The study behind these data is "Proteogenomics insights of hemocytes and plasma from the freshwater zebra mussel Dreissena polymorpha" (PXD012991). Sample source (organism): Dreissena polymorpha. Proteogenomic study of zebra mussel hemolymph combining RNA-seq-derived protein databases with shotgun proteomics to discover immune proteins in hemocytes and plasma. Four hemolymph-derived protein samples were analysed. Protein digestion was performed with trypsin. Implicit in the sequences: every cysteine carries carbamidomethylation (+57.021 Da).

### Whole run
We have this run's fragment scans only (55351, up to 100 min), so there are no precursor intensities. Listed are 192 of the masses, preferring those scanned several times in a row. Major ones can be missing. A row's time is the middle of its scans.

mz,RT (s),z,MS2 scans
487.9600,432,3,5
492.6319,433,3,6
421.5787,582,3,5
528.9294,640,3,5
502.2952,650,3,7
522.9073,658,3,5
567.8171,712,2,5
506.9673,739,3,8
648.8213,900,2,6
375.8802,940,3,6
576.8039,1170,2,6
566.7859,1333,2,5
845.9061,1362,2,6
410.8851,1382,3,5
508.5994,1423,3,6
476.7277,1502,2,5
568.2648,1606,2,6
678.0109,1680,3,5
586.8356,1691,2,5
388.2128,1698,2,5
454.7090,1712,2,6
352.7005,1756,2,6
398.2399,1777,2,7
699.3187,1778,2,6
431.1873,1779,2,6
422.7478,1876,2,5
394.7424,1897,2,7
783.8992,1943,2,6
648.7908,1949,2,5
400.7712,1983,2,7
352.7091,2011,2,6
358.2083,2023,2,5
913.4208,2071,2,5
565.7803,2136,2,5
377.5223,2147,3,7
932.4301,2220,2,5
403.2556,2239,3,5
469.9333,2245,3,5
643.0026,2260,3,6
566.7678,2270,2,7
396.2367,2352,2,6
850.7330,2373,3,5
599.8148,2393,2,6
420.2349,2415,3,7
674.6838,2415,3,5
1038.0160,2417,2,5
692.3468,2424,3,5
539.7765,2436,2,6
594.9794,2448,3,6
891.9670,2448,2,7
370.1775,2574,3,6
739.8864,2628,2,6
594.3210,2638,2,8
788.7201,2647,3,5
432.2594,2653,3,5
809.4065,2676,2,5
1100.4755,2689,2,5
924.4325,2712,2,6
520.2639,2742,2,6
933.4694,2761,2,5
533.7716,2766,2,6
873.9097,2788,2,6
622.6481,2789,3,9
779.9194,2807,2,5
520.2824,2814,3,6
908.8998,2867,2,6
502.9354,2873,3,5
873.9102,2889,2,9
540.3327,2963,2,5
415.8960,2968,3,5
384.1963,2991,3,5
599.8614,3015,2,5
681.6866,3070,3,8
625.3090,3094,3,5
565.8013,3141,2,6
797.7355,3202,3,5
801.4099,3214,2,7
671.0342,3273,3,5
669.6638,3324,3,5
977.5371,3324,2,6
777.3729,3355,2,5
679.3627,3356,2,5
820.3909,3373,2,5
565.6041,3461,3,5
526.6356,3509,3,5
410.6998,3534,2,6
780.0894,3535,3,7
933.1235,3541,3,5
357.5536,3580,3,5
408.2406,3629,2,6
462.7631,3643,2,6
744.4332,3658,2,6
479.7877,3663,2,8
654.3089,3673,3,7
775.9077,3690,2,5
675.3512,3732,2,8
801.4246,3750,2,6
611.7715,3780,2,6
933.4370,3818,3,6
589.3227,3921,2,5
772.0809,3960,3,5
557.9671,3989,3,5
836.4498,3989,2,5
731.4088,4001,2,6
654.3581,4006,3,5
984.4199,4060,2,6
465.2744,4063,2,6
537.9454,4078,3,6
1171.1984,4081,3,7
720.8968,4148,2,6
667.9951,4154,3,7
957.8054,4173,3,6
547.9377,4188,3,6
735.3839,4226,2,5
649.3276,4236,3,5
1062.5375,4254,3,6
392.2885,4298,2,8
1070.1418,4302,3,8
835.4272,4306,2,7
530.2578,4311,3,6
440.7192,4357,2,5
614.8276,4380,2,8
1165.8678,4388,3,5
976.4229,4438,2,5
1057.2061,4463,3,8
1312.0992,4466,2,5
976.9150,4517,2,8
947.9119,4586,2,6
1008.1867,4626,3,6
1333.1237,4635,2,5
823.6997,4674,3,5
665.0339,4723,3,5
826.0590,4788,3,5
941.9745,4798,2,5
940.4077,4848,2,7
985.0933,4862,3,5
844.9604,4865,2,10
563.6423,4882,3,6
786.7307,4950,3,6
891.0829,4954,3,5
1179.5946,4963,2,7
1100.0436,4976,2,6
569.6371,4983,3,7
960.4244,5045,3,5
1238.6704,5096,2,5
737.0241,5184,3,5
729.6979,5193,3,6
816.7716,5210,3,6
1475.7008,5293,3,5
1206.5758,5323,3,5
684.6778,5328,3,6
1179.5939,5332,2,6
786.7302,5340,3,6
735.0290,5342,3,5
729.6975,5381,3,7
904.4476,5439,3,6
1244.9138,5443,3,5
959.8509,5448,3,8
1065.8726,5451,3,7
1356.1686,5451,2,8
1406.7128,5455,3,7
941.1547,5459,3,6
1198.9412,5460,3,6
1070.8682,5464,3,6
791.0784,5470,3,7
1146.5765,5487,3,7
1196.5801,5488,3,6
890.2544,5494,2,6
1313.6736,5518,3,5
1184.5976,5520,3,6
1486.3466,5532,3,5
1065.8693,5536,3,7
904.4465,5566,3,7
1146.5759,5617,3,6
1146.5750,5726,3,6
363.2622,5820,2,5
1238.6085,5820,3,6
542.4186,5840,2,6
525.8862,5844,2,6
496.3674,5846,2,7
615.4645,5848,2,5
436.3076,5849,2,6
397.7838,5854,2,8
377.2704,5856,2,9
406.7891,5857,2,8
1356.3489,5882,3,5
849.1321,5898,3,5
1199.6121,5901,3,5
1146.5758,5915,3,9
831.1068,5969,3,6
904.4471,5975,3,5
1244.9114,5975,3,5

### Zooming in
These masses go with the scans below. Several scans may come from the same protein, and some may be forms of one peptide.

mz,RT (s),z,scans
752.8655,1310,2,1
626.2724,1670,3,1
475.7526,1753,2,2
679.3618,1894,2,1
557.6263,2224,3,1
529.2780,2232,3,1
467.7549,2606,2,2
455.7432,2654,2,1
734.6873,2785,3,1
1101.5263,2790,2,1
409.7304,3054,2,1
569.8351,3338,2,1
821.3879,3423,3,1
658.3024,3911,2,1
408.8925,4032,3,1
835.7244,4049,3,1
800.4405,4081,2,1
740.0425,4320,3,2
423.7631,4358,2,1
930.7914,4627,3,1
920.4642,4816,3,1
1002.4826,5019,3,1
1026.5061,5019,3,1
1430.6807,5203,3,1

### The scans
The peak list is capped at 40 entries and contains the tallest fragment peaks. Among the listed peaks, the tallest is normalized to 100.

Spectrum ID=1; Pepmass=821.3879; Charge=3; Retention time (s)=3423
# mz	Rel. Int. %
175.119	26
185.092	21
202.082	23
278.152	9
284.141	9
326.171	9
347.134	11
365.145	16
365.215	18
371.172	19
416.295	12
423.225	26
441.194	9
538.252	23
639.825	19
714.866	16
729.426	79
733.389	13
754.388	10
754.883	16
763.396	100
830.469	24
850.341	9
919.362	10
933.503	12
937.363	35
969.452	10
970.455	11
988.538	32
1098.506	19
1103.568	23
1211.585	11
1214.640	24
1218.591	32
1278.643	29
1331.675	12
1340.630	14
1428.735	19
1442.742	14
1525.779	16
Fragment annotation:
- 175.119: y(1)+
- 185.092: b(2)+
- 284.141: internal PW
- 326.171: internal PLD
- 365.215: y(6)++
- 371.172: b(3)+
- 416.295: y(3)+
- 423.225: internal DPPL
- 441.194: internal PLDD
- 538.252: internal PPLDD
- 714.866: y(13)++
- 729.426: y(6)+
- 754.388: y(14)-H2O++
- 754.883: y(14)-NH3++
- 763.396: y(14)++
- 830.469: y(7)+
- 919.362: b(8)-H2O+
- 937.363: b(8)+
- 988.538: y(9)+
- 1103.568: y(10)+
- 1218.591: y(11)+
- 1331.675: y(12)+
- 1428.735: y(13)+
- 1525.779: y(14)+
Peptide call: SPWSNSYDPPLDDGTTPSEKLR - confident
Probably mixed in: NSYPTM[Oxidation]TVNVELMK, 2+, precursor 821.89. Ions: b(2)+ 202.082, y(2)+ 278.152, b(3)+ 365.145, y(6)+ 733.389, y(8)+ 933.503, y(11)+ 1278.643

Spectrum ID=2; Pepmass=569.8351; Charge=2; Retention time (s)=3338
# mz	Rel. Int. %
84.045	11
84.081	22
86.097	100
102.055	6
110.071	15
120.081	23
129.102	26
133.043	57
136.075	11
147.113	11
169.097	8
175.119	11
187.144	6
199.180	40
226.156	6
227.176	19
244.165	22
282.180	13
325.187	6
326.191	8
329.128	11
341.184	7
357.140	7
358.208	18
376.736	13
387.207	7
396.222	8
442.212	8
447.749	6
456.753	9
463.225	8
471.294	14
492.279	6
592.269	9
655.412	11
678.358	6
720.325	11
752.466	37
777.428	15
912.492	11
Fragment annotation:
- 84.081: Imm-K-NH3
- 86.097: Imm-L/I
- 129.102: y(1)-H2O+
- 133.043: Imm-C(cam)
- 147.113: y(1)+
- 169.097: internal PA
- 199.180: a(2)+
- 226.156: y(2)-H2O+
- 227.176: b(2)+
- 244.165: y(2)+
- 282.180: internal PAI
- 325.187: internal INP
- 329.128: internal CPA
- 341.184: y(3)-NH3+
- 358.208: y(3)+
- 376.736: y(7)++
- 387.207: b(3)+
- 442.212: internal LCPA
- 456.753: y(8)++
- 471.294: y(4)+
- 655.412: y(6)+
- 752.466: y(7)+
- 912.492: y(8)+
Peptide call: LLCPAIINPK - confident

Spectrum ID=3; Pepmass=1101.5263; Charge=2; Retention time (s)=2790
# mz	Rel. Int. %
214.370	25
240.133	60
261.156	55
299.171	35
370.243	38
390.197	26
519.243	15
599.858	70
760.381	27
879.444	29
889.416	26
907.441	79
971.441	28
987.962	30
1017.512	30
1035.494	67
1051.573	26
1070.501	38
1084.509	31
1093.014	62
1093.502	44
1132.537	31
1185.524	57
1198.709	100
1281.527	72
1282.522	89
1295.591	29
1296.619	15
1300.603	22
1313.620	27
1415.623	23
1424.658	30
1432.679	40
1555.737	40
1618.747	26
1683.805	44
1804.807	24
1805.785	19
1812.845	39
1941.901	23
Fragment annotation:
- 261.156: y(2)+
- 299.171: internal GAGL
- 390.197: y(3)+
- 519.243: y(4)+
- 760.381: y(6)+
- 879.444: a(9)+
- 889.416: y(7)+
- 907.441: b(9)+
- 971.441: b(17)++
- 987.962: y(16)++
- 1017.512: y(8)+
- 1035.494: b(18)++
- 1070.501: b(10)+
- 1093.014: precursor-NH3++
- 1132.537: y(9)+
- 1185.524: b(11)+
- 1295.591: y(10)+
- 1296.619: b(12)-NH3+
- 1313.620: b(12)+
- 1415.623: y(11)-NH3+
- 1424.658: b(13)-H2O+
- 1432.679: y(11)+
- 1555.737: b(14)+
- 1618.747: y(12)+
- 1683.805: b(15)+
- 1804.807: y(14)+
- 1812.845: b(16)+
- 1941.901: b(17)+
Peptide call: VGAGLGEWHYDKELQEEKN - confident

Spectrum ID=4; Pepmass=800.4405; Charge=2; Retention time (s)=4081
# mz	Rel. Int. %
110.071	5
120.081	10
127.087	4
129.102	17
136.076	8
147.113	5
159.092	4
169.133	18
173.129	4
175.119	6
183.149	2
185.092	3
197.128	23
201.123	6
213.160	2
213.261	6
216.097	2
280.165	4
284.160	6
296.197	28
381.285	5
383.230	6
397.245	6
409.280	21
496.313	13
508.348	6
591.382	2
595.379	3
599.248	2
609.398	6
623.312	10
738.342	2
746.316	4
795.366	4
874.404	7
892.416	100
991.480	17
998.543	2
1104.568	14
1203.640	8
Fragment annotation:
- 120.081: Imm-F
- 129.102: y(1)-H2O+
- 147.113: y(1)+
- 169.133: internal PV-CO
- 173.129: a(2)+
- 185.092: internal SP
- 197.128: internal PV
- 201.123: b(2)+
- 213.160: internal VL
- 216.097: internal SQ
- 280.165: b(3)-H2O+
- 284.160: internal SPV
- 296.197: internal PVV
- 383.230: internal SPVV
- 397.245: b(4)+
- 409.280: internal PVVL
- 496.313: b(5)+
- 508.348: internal PVVLV
- 591.382: b(6)-H2O+
- 609.398: b(6)+
- 623.312: y(6)+
- 738.342: y(7)+
- 795.366: y(8)+
- 874.404: y(9)-H2O+
- 892.416: y(9)+
- 991.480: y(10)+
- 1104.568: y(11)+
- 1203.640: y(12)+
Peptide call: LSPVVLVPGDGGSQFK - confident

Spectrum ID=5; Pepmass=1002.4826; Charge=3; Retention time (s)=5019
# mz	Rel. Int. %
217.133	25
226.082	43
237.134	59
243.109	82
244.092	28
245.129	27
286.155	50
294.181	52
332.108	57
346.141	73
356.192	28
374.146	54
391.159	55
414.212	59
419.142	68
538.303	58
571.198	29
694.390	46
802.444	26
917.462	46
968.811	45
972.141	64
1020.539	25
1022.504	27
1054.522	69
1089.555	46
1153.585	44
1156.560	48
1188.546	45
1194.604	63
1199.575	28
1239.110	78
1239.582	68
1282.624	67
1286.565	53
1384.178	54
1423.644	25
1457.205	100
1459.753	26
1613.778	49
Fragment annotation:
- 346.141: b(3)+
- 802.444: y(8)+
- 917.462: y(9)+
- 1054.522: y(10)+
- 1153.585: y(11)+
- 1199.575: y(22)++
- 1282.624: y(12)+
Peptide call: MVDFLNQLSITEACVEVHDAAIGDLSR via the M+2 peak - tentative; or MVDFLN[Deamidated]QLSITEACVEVHDAAIGDLSR via the M+1 peak - doubtful; or MVDFLNQ[Deamidated]LSITEACVEVHDAAIGDLSR via the M+1 peak - doubtful
A deamidated peptide is hard to tell from a heavier isotope of the unmodified one.

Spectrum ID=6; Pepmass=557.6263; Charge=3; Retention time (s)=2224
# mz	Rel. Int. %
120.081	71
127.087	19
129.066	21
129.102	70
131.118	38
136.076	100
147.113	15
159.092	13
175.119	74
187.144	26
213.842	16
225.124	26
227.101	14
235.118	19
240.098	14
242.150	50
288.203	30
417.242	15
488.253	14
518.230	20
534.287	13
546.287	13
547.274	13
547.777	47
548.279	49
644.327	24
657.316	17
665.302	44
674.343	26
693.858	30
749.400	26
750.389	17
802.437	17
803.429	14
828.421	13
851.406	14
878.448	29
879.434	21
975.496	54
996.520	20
Fragment annotation: nothing assigned
Peptide call: no peptide assigned

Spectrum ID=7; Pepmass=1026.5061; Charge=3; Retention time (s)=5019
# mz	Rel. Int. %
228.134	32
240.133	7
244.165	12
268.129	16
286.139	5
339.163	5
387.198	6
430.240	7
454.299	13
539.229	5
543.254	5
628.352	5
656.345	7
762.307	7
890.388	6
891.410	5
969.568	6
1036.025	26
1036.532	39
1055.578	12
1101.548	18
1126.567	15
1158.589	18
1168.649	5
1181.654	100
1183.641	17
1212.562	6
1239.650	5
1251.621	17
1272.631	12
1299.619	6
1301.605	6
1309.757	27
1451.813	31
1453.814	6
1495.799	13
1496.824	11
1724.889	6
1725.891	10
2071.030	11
Fragment annotation:
- 268.129: internal PST-H2O
- 286.139: internal PST
- 430.240: y(4)+
- 543.254: internal PSTAW
- 762.307: internal PSDEFW
- 969.568: y(9)+
- 1036.025: y(18)++
- 1036.532: y(18)++ isotope
- 1101.548: y(19)++
- 1181.654: y(11)+
- 1309.757: y(12)+
- 1495.799: y(13)+
- 2071.030: y(18)+
Peptide call: SMPSTAWLMPSDEFWKPDEVLVVSPAR via the M+2 peak - fairly confident

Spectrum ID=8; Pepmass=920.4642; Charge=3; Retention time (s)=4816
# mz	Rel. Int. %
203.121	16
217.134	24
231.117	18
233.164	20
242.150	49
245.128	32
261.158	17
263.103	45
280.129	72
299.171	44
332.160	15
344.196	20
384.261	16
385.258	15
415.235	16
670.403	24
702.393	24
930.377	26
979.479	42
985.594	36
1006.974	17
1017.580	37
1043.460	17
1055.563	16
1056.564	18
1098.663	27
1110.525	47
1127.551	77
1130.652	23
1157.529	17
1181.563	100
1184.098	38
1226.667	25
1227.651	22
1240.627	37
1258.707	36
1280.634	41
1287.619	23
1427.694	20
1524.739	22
Fragment annotation: nothing assigned
Peptide call: unassigned

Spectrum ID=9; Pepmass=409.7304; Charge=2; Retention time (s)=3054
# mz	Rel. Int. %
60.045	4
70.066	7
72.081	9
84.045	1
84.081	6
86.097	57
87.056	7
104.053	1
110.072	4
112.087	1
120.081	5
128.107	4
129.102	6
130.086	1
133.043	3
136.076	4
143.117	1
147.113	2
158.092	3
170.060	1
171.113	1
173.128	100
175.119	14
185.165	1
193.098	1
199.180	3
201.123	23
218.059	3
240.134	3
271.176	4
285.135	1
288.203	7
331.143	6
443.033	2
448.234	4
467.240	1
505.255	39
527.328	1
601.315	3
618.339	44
Fragment annotation:
- 60.045: a(1)+
- 86.097: Imm-L/I
- 112.087: Imm-R-NH3
- 133.043: Imm-C(cam)
- 143.117: internal LG-CO
- 158.092: y(1)-NH3+
- 171.113: internal LG
- 173.128: a(2)+
- 175.119: y(1)+
- 201.123: b(2)+
- 218.059: internal GC
- 271.176: y(2)-NH3+
- 288.203: y(2)+
- 331.143: internal LGC
- 448.234: y(3)+
- 505.255: y(4)+
- 601.315: y(5)-NH3+
- 618.339: y(5)+
Peptide call: SLLGCLR - fairly confident

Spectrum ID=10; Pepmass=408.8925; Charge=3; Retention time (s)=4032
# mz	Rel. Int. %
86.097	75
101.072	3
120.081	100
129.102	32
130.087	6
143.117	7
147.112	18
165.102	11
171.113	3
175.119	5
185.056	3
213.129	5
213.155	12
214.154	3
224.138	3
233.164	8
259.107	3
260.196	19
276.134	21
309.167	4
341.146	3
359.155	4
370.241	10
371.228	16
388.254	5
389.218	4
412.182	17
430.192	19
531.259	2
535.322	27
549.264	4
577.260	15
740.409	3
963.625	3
Fragment annotation:
- 86.097: Imm-L/I
- 101.072: Imm-Q
- 120.081: Imm-F
- 129.102: y(1)-H2O+
- 130.087: y(1)-NH3+
- 147.112: y(1)+
- 260.196: y(2)+
- 276.134: internal FQ
- 341.146: b(3)-H2O+
- 359.155: b(3)+
- 370.241: y(3)-H2O+
- 371.228: y(3)-NH3+
- 388.254: y(3)+
- 389.218: internal LFQ
- 412.182: b(4)-H2O+
- 430.192: b(4)+
- 535.322: y(4)+
- 549.264: a(5)+
- 577.260: b(5)+
Peptide call: DDKAFLFQLK - confident

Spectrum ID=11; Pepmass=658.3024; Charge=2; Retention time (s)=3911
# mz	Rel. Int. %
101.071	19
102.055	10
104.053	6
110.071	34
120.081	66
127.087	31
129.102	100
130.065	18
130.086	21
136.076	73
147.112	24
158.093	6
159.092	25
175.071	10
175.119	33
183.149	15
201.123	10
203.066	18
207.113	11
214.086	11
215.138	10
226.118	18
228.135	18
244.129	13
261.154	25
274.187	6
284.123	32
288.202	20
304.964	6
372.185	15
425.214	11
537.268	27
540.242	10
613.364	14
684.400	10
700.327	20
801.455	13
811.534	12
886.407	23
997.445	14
Fragment annotation:
- 101.071: Imm-Q
- 102.055: Imm-E
- 120.081: Imm-F
- 129.102: y(1)-H2O+
- 130.086: y(1)-NH3+
- 136.076: Imm-Y
- 147.112: y(1)+
- 159.092: Imm-W
- 175.071: a(2)+
- 203.066: b(2)+
- 228.135: internal VQ
- 244.129: y(2)-NH3+
- 261.154: y(2)+
- 284.123: b(3)-H2O+
- 372.185: y(3)-H2O+
- 537.268: y(4)+
- 700.327: y(5)+
- 886.407: y(6)+
- 997.445: y(7)-NH3+
Peptide call: DSVQWYFENK - confident

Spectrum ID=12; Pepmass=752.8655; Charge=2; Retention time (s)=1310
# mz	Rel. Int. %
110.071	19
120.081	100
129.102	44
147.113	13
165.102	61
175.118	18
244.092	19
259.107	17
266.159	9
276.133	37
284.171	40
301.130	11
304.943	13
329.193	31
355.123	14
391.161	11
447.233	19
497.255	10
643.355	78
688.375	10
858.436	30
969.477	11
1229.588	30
Fragment annotation:
- 110.071: Imm-H
- 120.081: Imm-F
- 129.102: y(1)-H2O+
- 147.113: y(1)+
- 244.092: internal QD
- 259.107: b(2)-NH3+
- 266.159: y(2)-H2O+
- 276.133: b(2)+
- 284.171: y(2)+
- 301.130: internal YH
- 391.161: b(3)+
- 447.233: y(3)+
- 643.355: y(5)+
- 858.436: y(7)+
- 969.477: y(8)-NH3+
- 1229.588: y(10)+
Peptide call: FQDQQSQPVYHK - confident

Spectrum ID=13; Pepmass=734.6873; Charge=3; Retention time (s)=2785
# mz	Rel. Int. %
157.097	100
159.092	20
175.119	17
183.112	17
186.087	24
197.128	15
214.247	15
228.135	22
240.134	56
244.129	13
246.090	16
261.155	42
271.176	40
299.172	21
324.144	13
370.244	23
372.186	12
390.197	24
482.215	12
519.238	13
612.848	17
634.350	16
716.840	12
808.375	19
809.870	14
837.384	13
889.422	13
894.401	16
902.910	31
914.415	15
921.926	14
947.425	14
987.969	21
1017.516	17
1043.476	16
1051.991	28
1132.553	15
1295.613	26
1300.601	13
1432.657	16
The same neutral mass as scan 3, at another charge and at about the same time. The peaks in common include that scan's y(3)+, y(4)+, y(7)+, y(8)+, y(9)+, y(10)+, y(11)+ and y(16)++.
Fragment annotation:
- 157.097: b(2)+
- 159.092: Imm-W
- 186.087: internal GAG
- 228.135: b(3)+
- 244.129: y(2)-NH3+
- 261.155: y(2)+
- 299.172: internal GAGL
- 324.144: internal WH
- 372.186: y(3)-H2O+
- 390.197: y(3)+
- 519.238: y(4)+
- 716.840: y(11)++
- 809.870: y(12)++
- 889.422: y(7)+
- 894.401: y(14)-NH3++
- 902.910: y(14)++
- 987.969: y(16)++
- 1017.516: y(8)+
- 1043.476: y(18)-NH3++
- 1051.991: y(18)++
- 1132.553: y(9)+
- 1295.613: y(10)+
- 1432.657: y(11)+
Peptide call: VGAGLGEWHYDKELQEEKN - confident

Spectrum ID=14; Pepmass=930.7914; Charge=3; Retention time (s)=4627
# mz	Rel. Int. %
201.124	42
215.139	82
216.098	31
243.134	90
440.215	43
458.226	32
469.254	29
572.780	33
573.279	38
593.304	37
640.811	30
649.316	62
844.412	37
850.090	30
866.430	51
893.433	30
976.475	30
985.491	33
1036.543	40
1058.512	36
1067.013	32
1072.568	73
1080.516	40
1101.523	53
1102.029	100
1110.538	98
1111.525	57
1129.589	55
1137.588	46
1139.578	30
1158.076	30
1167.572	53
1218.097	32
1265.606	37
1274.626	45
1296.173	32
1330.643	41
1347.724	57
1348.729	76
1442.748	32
Fragment annotation:
- 201.124: internal LS
- 215.139: a(2)+
- 216.098: internal NT
- 243.134: b(2)+
- 440.215: b(4)-H2O+
- 458.226: b(4)+
- 469.254: y(3)+
- 640.811: y(9)-NH3++
- 649.316: y(9)++
- 866.430: y(6)-NH3+
- 976.475: y(15)-H2O++
- 985.491: y(15)++
- 1058.512: y(16)-NH3++
- 1067.013: y(16)++
- 1101.523: y(17)-H2O++
- 1102.029: y(17)-NH3++
- 1110.538: y(17)++
- 1158.076: y(18)-H2O++
- 1265.606: b(11)+
- 1274.626: y(20)++
- 1330.643: y(21)-NH3++
Peptide call: IENTLSYITTELDEREREEFFR - fairly confident

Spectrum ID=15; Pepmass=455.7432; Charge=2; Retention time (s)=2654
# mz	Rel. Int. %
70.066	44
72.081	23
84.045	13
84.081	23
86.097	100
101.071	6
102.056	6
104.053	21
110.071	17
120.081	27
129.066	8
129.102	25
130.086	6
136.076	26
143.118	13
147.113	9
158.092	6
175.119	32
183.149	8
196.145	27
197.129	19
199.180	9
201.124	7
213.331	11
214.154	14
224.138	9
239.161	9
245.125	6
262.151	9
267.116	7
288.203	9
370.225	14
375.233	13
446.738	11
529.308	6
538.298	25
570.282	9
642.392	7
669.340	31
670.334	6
Fragment annotation:
- 84.045: Imm-Q-NH3
- 86.097: Imm-L/I
- 101.071: a(1)+
- 104.053: Imm-M
- 136.076: Imm-Y
- 158.092: y(1)-NH3+
- 175.119: y(1)+
- 201.124: internal LS
- 214.154: a(2)+
- 224.138: b(2)-H2O+
- 245.125: y(2)-NH3+
- 262.151: y(2)+
- 375.233: y(3)+
- 446.738: precursor-H2O++
- 538.298: y(4)+
- 669.340: y(5)+
Peptide call: QIMYLSR - confident

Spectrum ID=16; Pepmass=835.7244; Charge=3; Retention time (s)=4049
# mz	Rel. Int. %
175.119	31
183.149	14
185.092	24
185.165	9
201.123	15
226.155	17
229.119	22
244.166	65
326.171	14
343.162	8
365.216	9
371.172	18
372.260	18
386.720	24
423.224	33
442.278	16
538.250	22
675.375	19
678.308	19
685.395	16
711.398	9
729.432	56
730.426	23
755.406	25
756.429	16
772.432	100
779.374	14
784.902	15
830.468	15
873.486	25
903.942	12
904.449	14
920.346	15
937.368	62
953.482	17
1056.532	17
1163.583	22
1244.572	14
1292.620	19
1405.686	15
Fragment annotation:
- 175.119: y(1)+
- 185.092: b(2)+
- 201.123: internal LD-CO
- 229.119: internal LD
- 326.171: internal PLD
- 371.172: b(3)+
- 386.720: y(6)++
- 423.224: internal DPPL
- 442.278: y(3)-NH3+
- 538.250: internal PPLDD
- 675.375: y(5)+
- 755.406: y(6)-NH3+
- 772.432: y(6)+
- 784.902: y(14)++
- 873.486: y(7)+
- 920.346: b(8)-NH3+
- 937.368: b(8)+
Peptide call: SPWSNSYDPPLDDGTTPSEK[Carbamyl]LR - tentative

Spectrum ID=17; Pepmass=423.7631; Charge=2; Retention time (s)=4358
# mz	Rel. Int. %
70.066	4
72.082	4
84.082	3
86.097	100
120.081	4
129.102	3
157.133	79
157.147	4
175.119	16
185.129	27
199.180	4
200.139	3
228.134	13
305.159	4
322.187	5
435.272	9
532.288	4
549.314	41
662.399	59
Fragment annotation:
- 86.097: Imm-L/I
- 120.081: Imm-F
- 157.133: a(2)+
- 175.119: y(1)+
- 185.129: b(2)+
- 200.139: internal LN-CO
- 228.134: internal LN
- 305.159: y(2)-NH3+
- 322.187: y(2)+
- 435.272: y(3)+
- 532.288: y(4)-NH3+
- 549.314: y(4)+
- 662.399: y(5)+
Peptide call: ALLNLFR - confident

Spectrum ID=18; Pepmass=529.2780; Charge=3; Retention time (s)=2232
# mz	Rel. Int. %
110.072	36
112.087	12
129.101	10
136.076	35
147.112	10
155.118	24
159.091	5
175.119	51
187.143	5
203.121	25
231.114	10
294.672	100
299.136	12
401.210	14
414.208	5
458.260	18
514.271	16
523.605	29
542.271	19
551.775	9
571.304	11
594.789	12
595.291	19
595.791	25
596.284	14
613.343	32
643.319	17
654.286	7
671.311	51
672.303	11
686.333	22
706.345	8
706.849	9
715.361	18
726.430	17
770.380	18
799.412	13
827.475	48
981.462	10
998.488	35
Fragment annotation:
- 112.087: Imm-R-NH3
- 159.091: Imm-W
- 175.119: y(1)+
- 294.672: y(4)++
- 414.208: b(3)+
- 458.260: y(7)++
- 514.271: y(8)-NH3++
- 523.605: precursor-NH3+++
- 542.271: b(4)+
- 571.304: y(4)-NH3+
- 643.319: a(5)+
- 654.286: b(5)-NH3+
- 671.311: b(5)+
- 686.333: y(5)-NH3+
- 706.849: y(11)-NH3++
- 715.361: y(11)++
- 770.380: b(6)+
- 799.412: y(6)-NH3+
- 981.462: b(8)-NH3+
- 998.488: b(8)+
Peptide call: RQEQEVLDAWRR - confident

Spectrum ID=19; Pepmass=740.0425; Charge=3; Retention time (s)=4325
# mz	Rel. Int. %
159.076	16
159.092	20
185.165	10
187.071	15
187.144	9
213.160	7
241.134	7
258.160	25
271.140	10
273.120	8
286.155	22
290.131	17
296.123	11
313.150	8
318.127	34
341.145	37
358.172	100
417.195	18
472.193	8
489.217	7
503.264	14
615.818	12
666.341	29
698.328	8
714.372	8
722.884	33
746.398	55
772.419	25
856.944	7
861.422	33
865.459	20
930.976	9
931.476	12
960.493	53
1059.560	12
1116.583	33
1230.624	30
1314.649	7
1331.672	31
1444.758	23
Fragment annotation: nothing assigned
Peptide call: not identified

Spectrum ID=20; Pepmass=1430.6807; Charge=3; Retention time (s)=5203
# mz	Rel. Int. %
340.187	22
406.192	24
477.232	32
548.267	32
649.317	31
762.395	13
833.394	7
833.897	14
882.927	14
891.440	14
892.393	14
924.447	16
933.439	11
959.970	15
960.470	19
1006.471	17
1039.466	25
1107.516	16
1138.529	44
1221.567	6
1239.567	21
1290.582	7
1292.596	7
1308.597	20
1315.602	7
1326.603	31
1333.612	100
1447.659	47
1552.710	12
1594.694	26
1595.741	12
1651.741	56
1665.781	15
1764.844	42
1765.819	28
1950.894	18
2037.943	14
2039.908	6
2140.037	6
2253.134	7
Fragment annotation:
- 340.187: internal PEL
- 406.192: y(4)+
- 477.232: y(5)+
- 548.267: y(6)+
- 649.317: y(7)+
- 762.395: y(8)+
- 833.394: b(16)++
- 833.897: b(16)++ isotope
- 882.927: b(17)++
- 891.440: y(9)+
- 892.393: b(9)+
- 924.447: b(18)-H2O++
- 933.439: b(18)++
- 959.970: b(19)-H2O++
- 960.470: b(19)-NH3++
- 1006.471: y(10)+
- 1039.466: b(10)+
- 1107.516: y(11)+
- 1138.529: b(11)+
- 1221.567: b(12)-H2O+
- 1239.567: b(12)+
- 1308.597: b(13)-H2O+
- 1315.602: y(13)-H2O+
- 1326.603: b(13)+
- 1333.612: y(13)+
- 1447.659: y(14)+
- 1552.710: b(15)+
- 1594.694: y(15)+
- 1651.741: y(16)+
- 1665.781: b(16)+
- 1764.844: b(17)+
- 1950.894: y(19)+
- 2037.943: y(20)+
Peptide call: NDANPATHAFVTSPELVTAMAISGELGFNPETDELTAADGSK via the M+1 peak - fairly confident

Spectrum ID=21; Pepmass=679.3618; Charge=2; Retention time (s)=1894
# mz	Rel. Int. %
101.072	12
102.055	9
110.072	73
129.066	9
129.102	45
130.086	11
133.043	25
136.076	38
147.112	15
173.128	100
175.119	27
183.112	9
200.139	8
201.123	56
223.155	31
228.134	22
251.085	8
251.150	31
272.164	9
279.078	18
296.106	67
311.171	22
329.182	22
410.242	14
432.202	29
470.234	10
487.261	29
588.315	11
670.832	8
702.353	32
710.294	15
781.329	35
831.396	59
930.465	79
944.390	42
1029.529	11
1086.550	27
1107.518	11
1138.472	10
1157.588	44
Fragment annotation:
- 102.055: Imm-E
- 110.072: Imm-H
- 136.076: Imm-Y
- 175.119: y(1)+
- 311.171: b(3)-H2O+
- 329.182: b(3)+
- 410.242: b(4)-H2O+
- 930.465: y(7)+
- 1029.529: y(8)+
Peptide call: KEAVYHIVENR - doubtful; or KAEEKNQQAGVR - doubtful
The fragments do not clearly separate these candidates.

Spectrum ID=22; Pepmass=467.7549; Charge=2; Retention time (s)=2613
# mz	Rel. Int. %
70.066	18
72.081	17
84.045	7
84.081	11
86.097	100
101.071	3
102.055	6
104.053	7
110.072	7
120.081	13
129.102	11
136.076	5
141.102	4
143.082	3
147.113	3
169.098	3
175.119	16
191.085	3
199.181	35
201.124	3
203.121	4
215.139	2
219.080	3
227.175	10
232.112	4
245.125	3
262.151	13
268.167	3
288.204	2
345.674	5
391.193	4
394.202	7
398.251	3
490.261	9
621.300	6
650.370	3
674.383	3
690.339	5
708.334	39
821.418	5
Fragment annotation:
- 72.081: Imm-V
- 84.045: Imm-E-H2O
- 86.097: Imm-L/I
- 102.055: Imm-E
- 104.053: Imm-M
- 175.119: y(1)+
- 191.085: internal SM-CO
- 199.181: a(2)+
- 201.124: internal LS
- 219.080: internal SM
- 227.175: b(2)+
- 245.125: y(2)-NH3+
- 262.151: y(2)+
- 391.193: y(3)+
- 490.261: y(4)+
- 621.300: y(5)+
- 708.334: y(6)+
- 821.418: y(7)+
Peptide call: LLSMVESR - confident

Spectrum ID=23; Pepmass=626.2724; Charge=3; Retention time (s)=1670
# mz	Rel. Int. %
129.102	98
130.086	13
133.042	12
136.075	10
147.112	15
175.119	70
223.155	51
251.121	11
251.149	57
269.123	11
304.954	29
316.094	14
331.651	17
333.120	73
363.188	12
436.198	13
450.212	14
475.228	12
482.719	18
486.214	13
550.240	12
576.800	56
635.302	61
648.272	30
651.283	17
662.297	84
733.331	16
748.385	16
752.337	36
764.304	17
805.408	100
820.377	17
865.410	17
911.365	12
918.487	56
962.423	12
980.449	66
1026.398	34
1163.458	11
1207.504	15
Fragment annotation: nothing assigned
Peptide call: unknown

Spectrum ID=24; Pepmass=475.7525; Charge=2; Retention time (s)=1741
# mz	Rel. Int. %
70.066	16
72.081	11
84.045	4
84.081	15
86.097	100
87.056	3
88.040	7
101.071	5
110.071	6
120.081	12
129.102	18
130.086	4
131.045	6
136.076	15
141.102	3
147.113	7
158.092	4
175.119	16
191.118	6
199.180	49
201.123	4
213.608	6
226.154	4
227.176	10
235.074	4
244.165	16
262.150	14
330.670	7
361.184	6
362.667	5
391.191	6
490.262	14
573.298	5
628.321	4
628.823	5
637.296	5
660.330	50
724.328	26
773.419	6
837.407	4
Compared with scan 22, this peptide measures about 16.00 Da heavier. Recurring here: that scan's b(2)+, y(1)+, y(2)+, y(3)+ and y(4)+. Moved by the same mass: scan 22's y(5)+ to 637.296, y(6)+ to 724.328, y(7)+ to 837.407.
Fragment annotation:
- 72.081: Imm-V
- 84.045: Imm-E-H2O
- 86.097: Imm-L/I
- 158.092: y(1)-NH3+
- 175.119: y(1)+
- 199.180: a(2)+
- 201.123: internal LS
- 227.176: b(2)+
- 235.074: internal SM[Oxidation]
- 262.150: y(2)+
- 330.670: y(6)-CH4SO++
- 362.667: y(6)++
- 391.191: y(3)+
- 490.262: y(4)+
- 573.298: y(5)-CH4SO+
- 637.296: y(5)+
- 660.330: y(6)-CH4SO+
- 724.328: y(6)+
- 837.407: y(7)+
Peptide call: LLSM[Oxidation]VESR - confident

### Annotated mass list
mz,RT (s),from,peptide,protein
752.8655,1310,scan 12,FQDQQSQPVYHK,Group XV phospholipase A2 (A0A9D4IH45)
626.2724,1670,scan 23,not assigned,-
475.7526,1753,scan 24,LLSM[Oxidation]VESR,Uncharacterized protein (A0A9D4R7D9)
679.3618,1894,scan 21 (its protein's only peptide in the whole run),KEAVYHIVENR (only a guess),"OTU domain-containing protein (A0A9D4NP96), if the peptide is right (rests on one peptide)"
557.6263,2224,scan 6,not assigned,-
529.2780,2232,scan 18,RQEQEVLDAWRR,Uncharacterized protein (A0A9D4R7D9)
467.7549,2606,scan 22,LLSMVESR,Uncharacterized protein (A0A9D4R7D9)
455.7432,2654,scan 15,QIMYLSR,TLDc domain-containing protein (A0A9D4FT26)
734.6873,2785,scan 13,VGAGLGEWHYDKELQEEKN,Ferritin (A0A9D4RTK9)
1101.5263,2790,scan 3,VGAGLGEWHYDKELQEEKN,Ferritin (A0A9D4RTK9)
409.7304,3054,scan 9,SLLGCLR,Group XV phospholipase A2 (A0A9D4IH45)
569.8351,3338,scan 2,LLCPAIINPK,Ras GTPase-activating protein 1 (A0A9D4KEG4)
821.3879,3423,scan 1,SPWSNSYDPPLDDGTTPSEKLR,F-actin-capping protein subunit beta (A0A9D4GMS8)
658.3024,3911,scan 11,DSVQWYFENK,Poly [ADP-ribose] polymerase (A0A9D4F637)
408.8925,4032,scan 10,DDKAFLFQLK,TLDc domain-containing protein (A0A9D4FT26)
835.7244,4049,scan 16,SPWSNSYDPPLDDGTTPSEK[Carbamyl]LR (only a guess),"F-actin-capping protein subunit beta (A0A9D4GMS8), if the peptide is right"
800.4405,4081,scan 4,LSPVVLVPGDGGSQFK,Group XV phospholipase A2 (A0A9D4IH45)
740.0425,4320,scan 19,not assigned,-
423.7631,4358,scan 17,ALLNLFR,Ras GTPase-activating protein 1 (A0A9D4KEG4)
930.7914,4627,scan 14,IENTLSYITTELDEREREEFFR,V-type proton ATPase subunit D (A0A9D4L813)
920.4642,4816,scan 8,not assigned,-
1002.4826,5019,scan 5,MVDFLNQLSITEACVEVHDAAIGDLSR via the M+2 peak (uncertain),Ras GTPase-activating protein 1 (A0A9D4KEG4)
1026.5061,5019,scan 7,SMPSTAWLMPSDEFWKPDEVLVVSPAR via the M+2 peak,Group XV phospholipase A2 (A0A9D4IH45)
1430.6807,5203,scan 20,NDANPATHAFVTSPELVTAMAISGELGFNPETDELTAADGSK via the M+1 peak,-

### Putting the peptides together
- Scans 2, 5 and 17: 3 peptides of Ras GTPase-activating protein 1 (DPMN_111117, A0A9D4KEG4). These scans cover residues 269-275, 418-427 and 479-505 of its 555 residues.
- Scans 4, 7, 9 and 12: 4 peptides of Group XV phospholipase A2 (DPMN_173635, A0A9D4IH45). These scans cover residues 24-39, 250-276 and 358-376 of its 403 residues.
- Scans 10 and 15: 2 peptides of TLDc domain-containing protein (DPMN_156845, A0A9D4FT26). These scans cover residues 80-89 and 444-450 of its 479 residues.
- Scans 18, 22 and 24: 2 peptides of Uncharacterized protein (DPMN_099605, A0A9D4R7D9). These scans cover residues 27-46 of its 84 residues.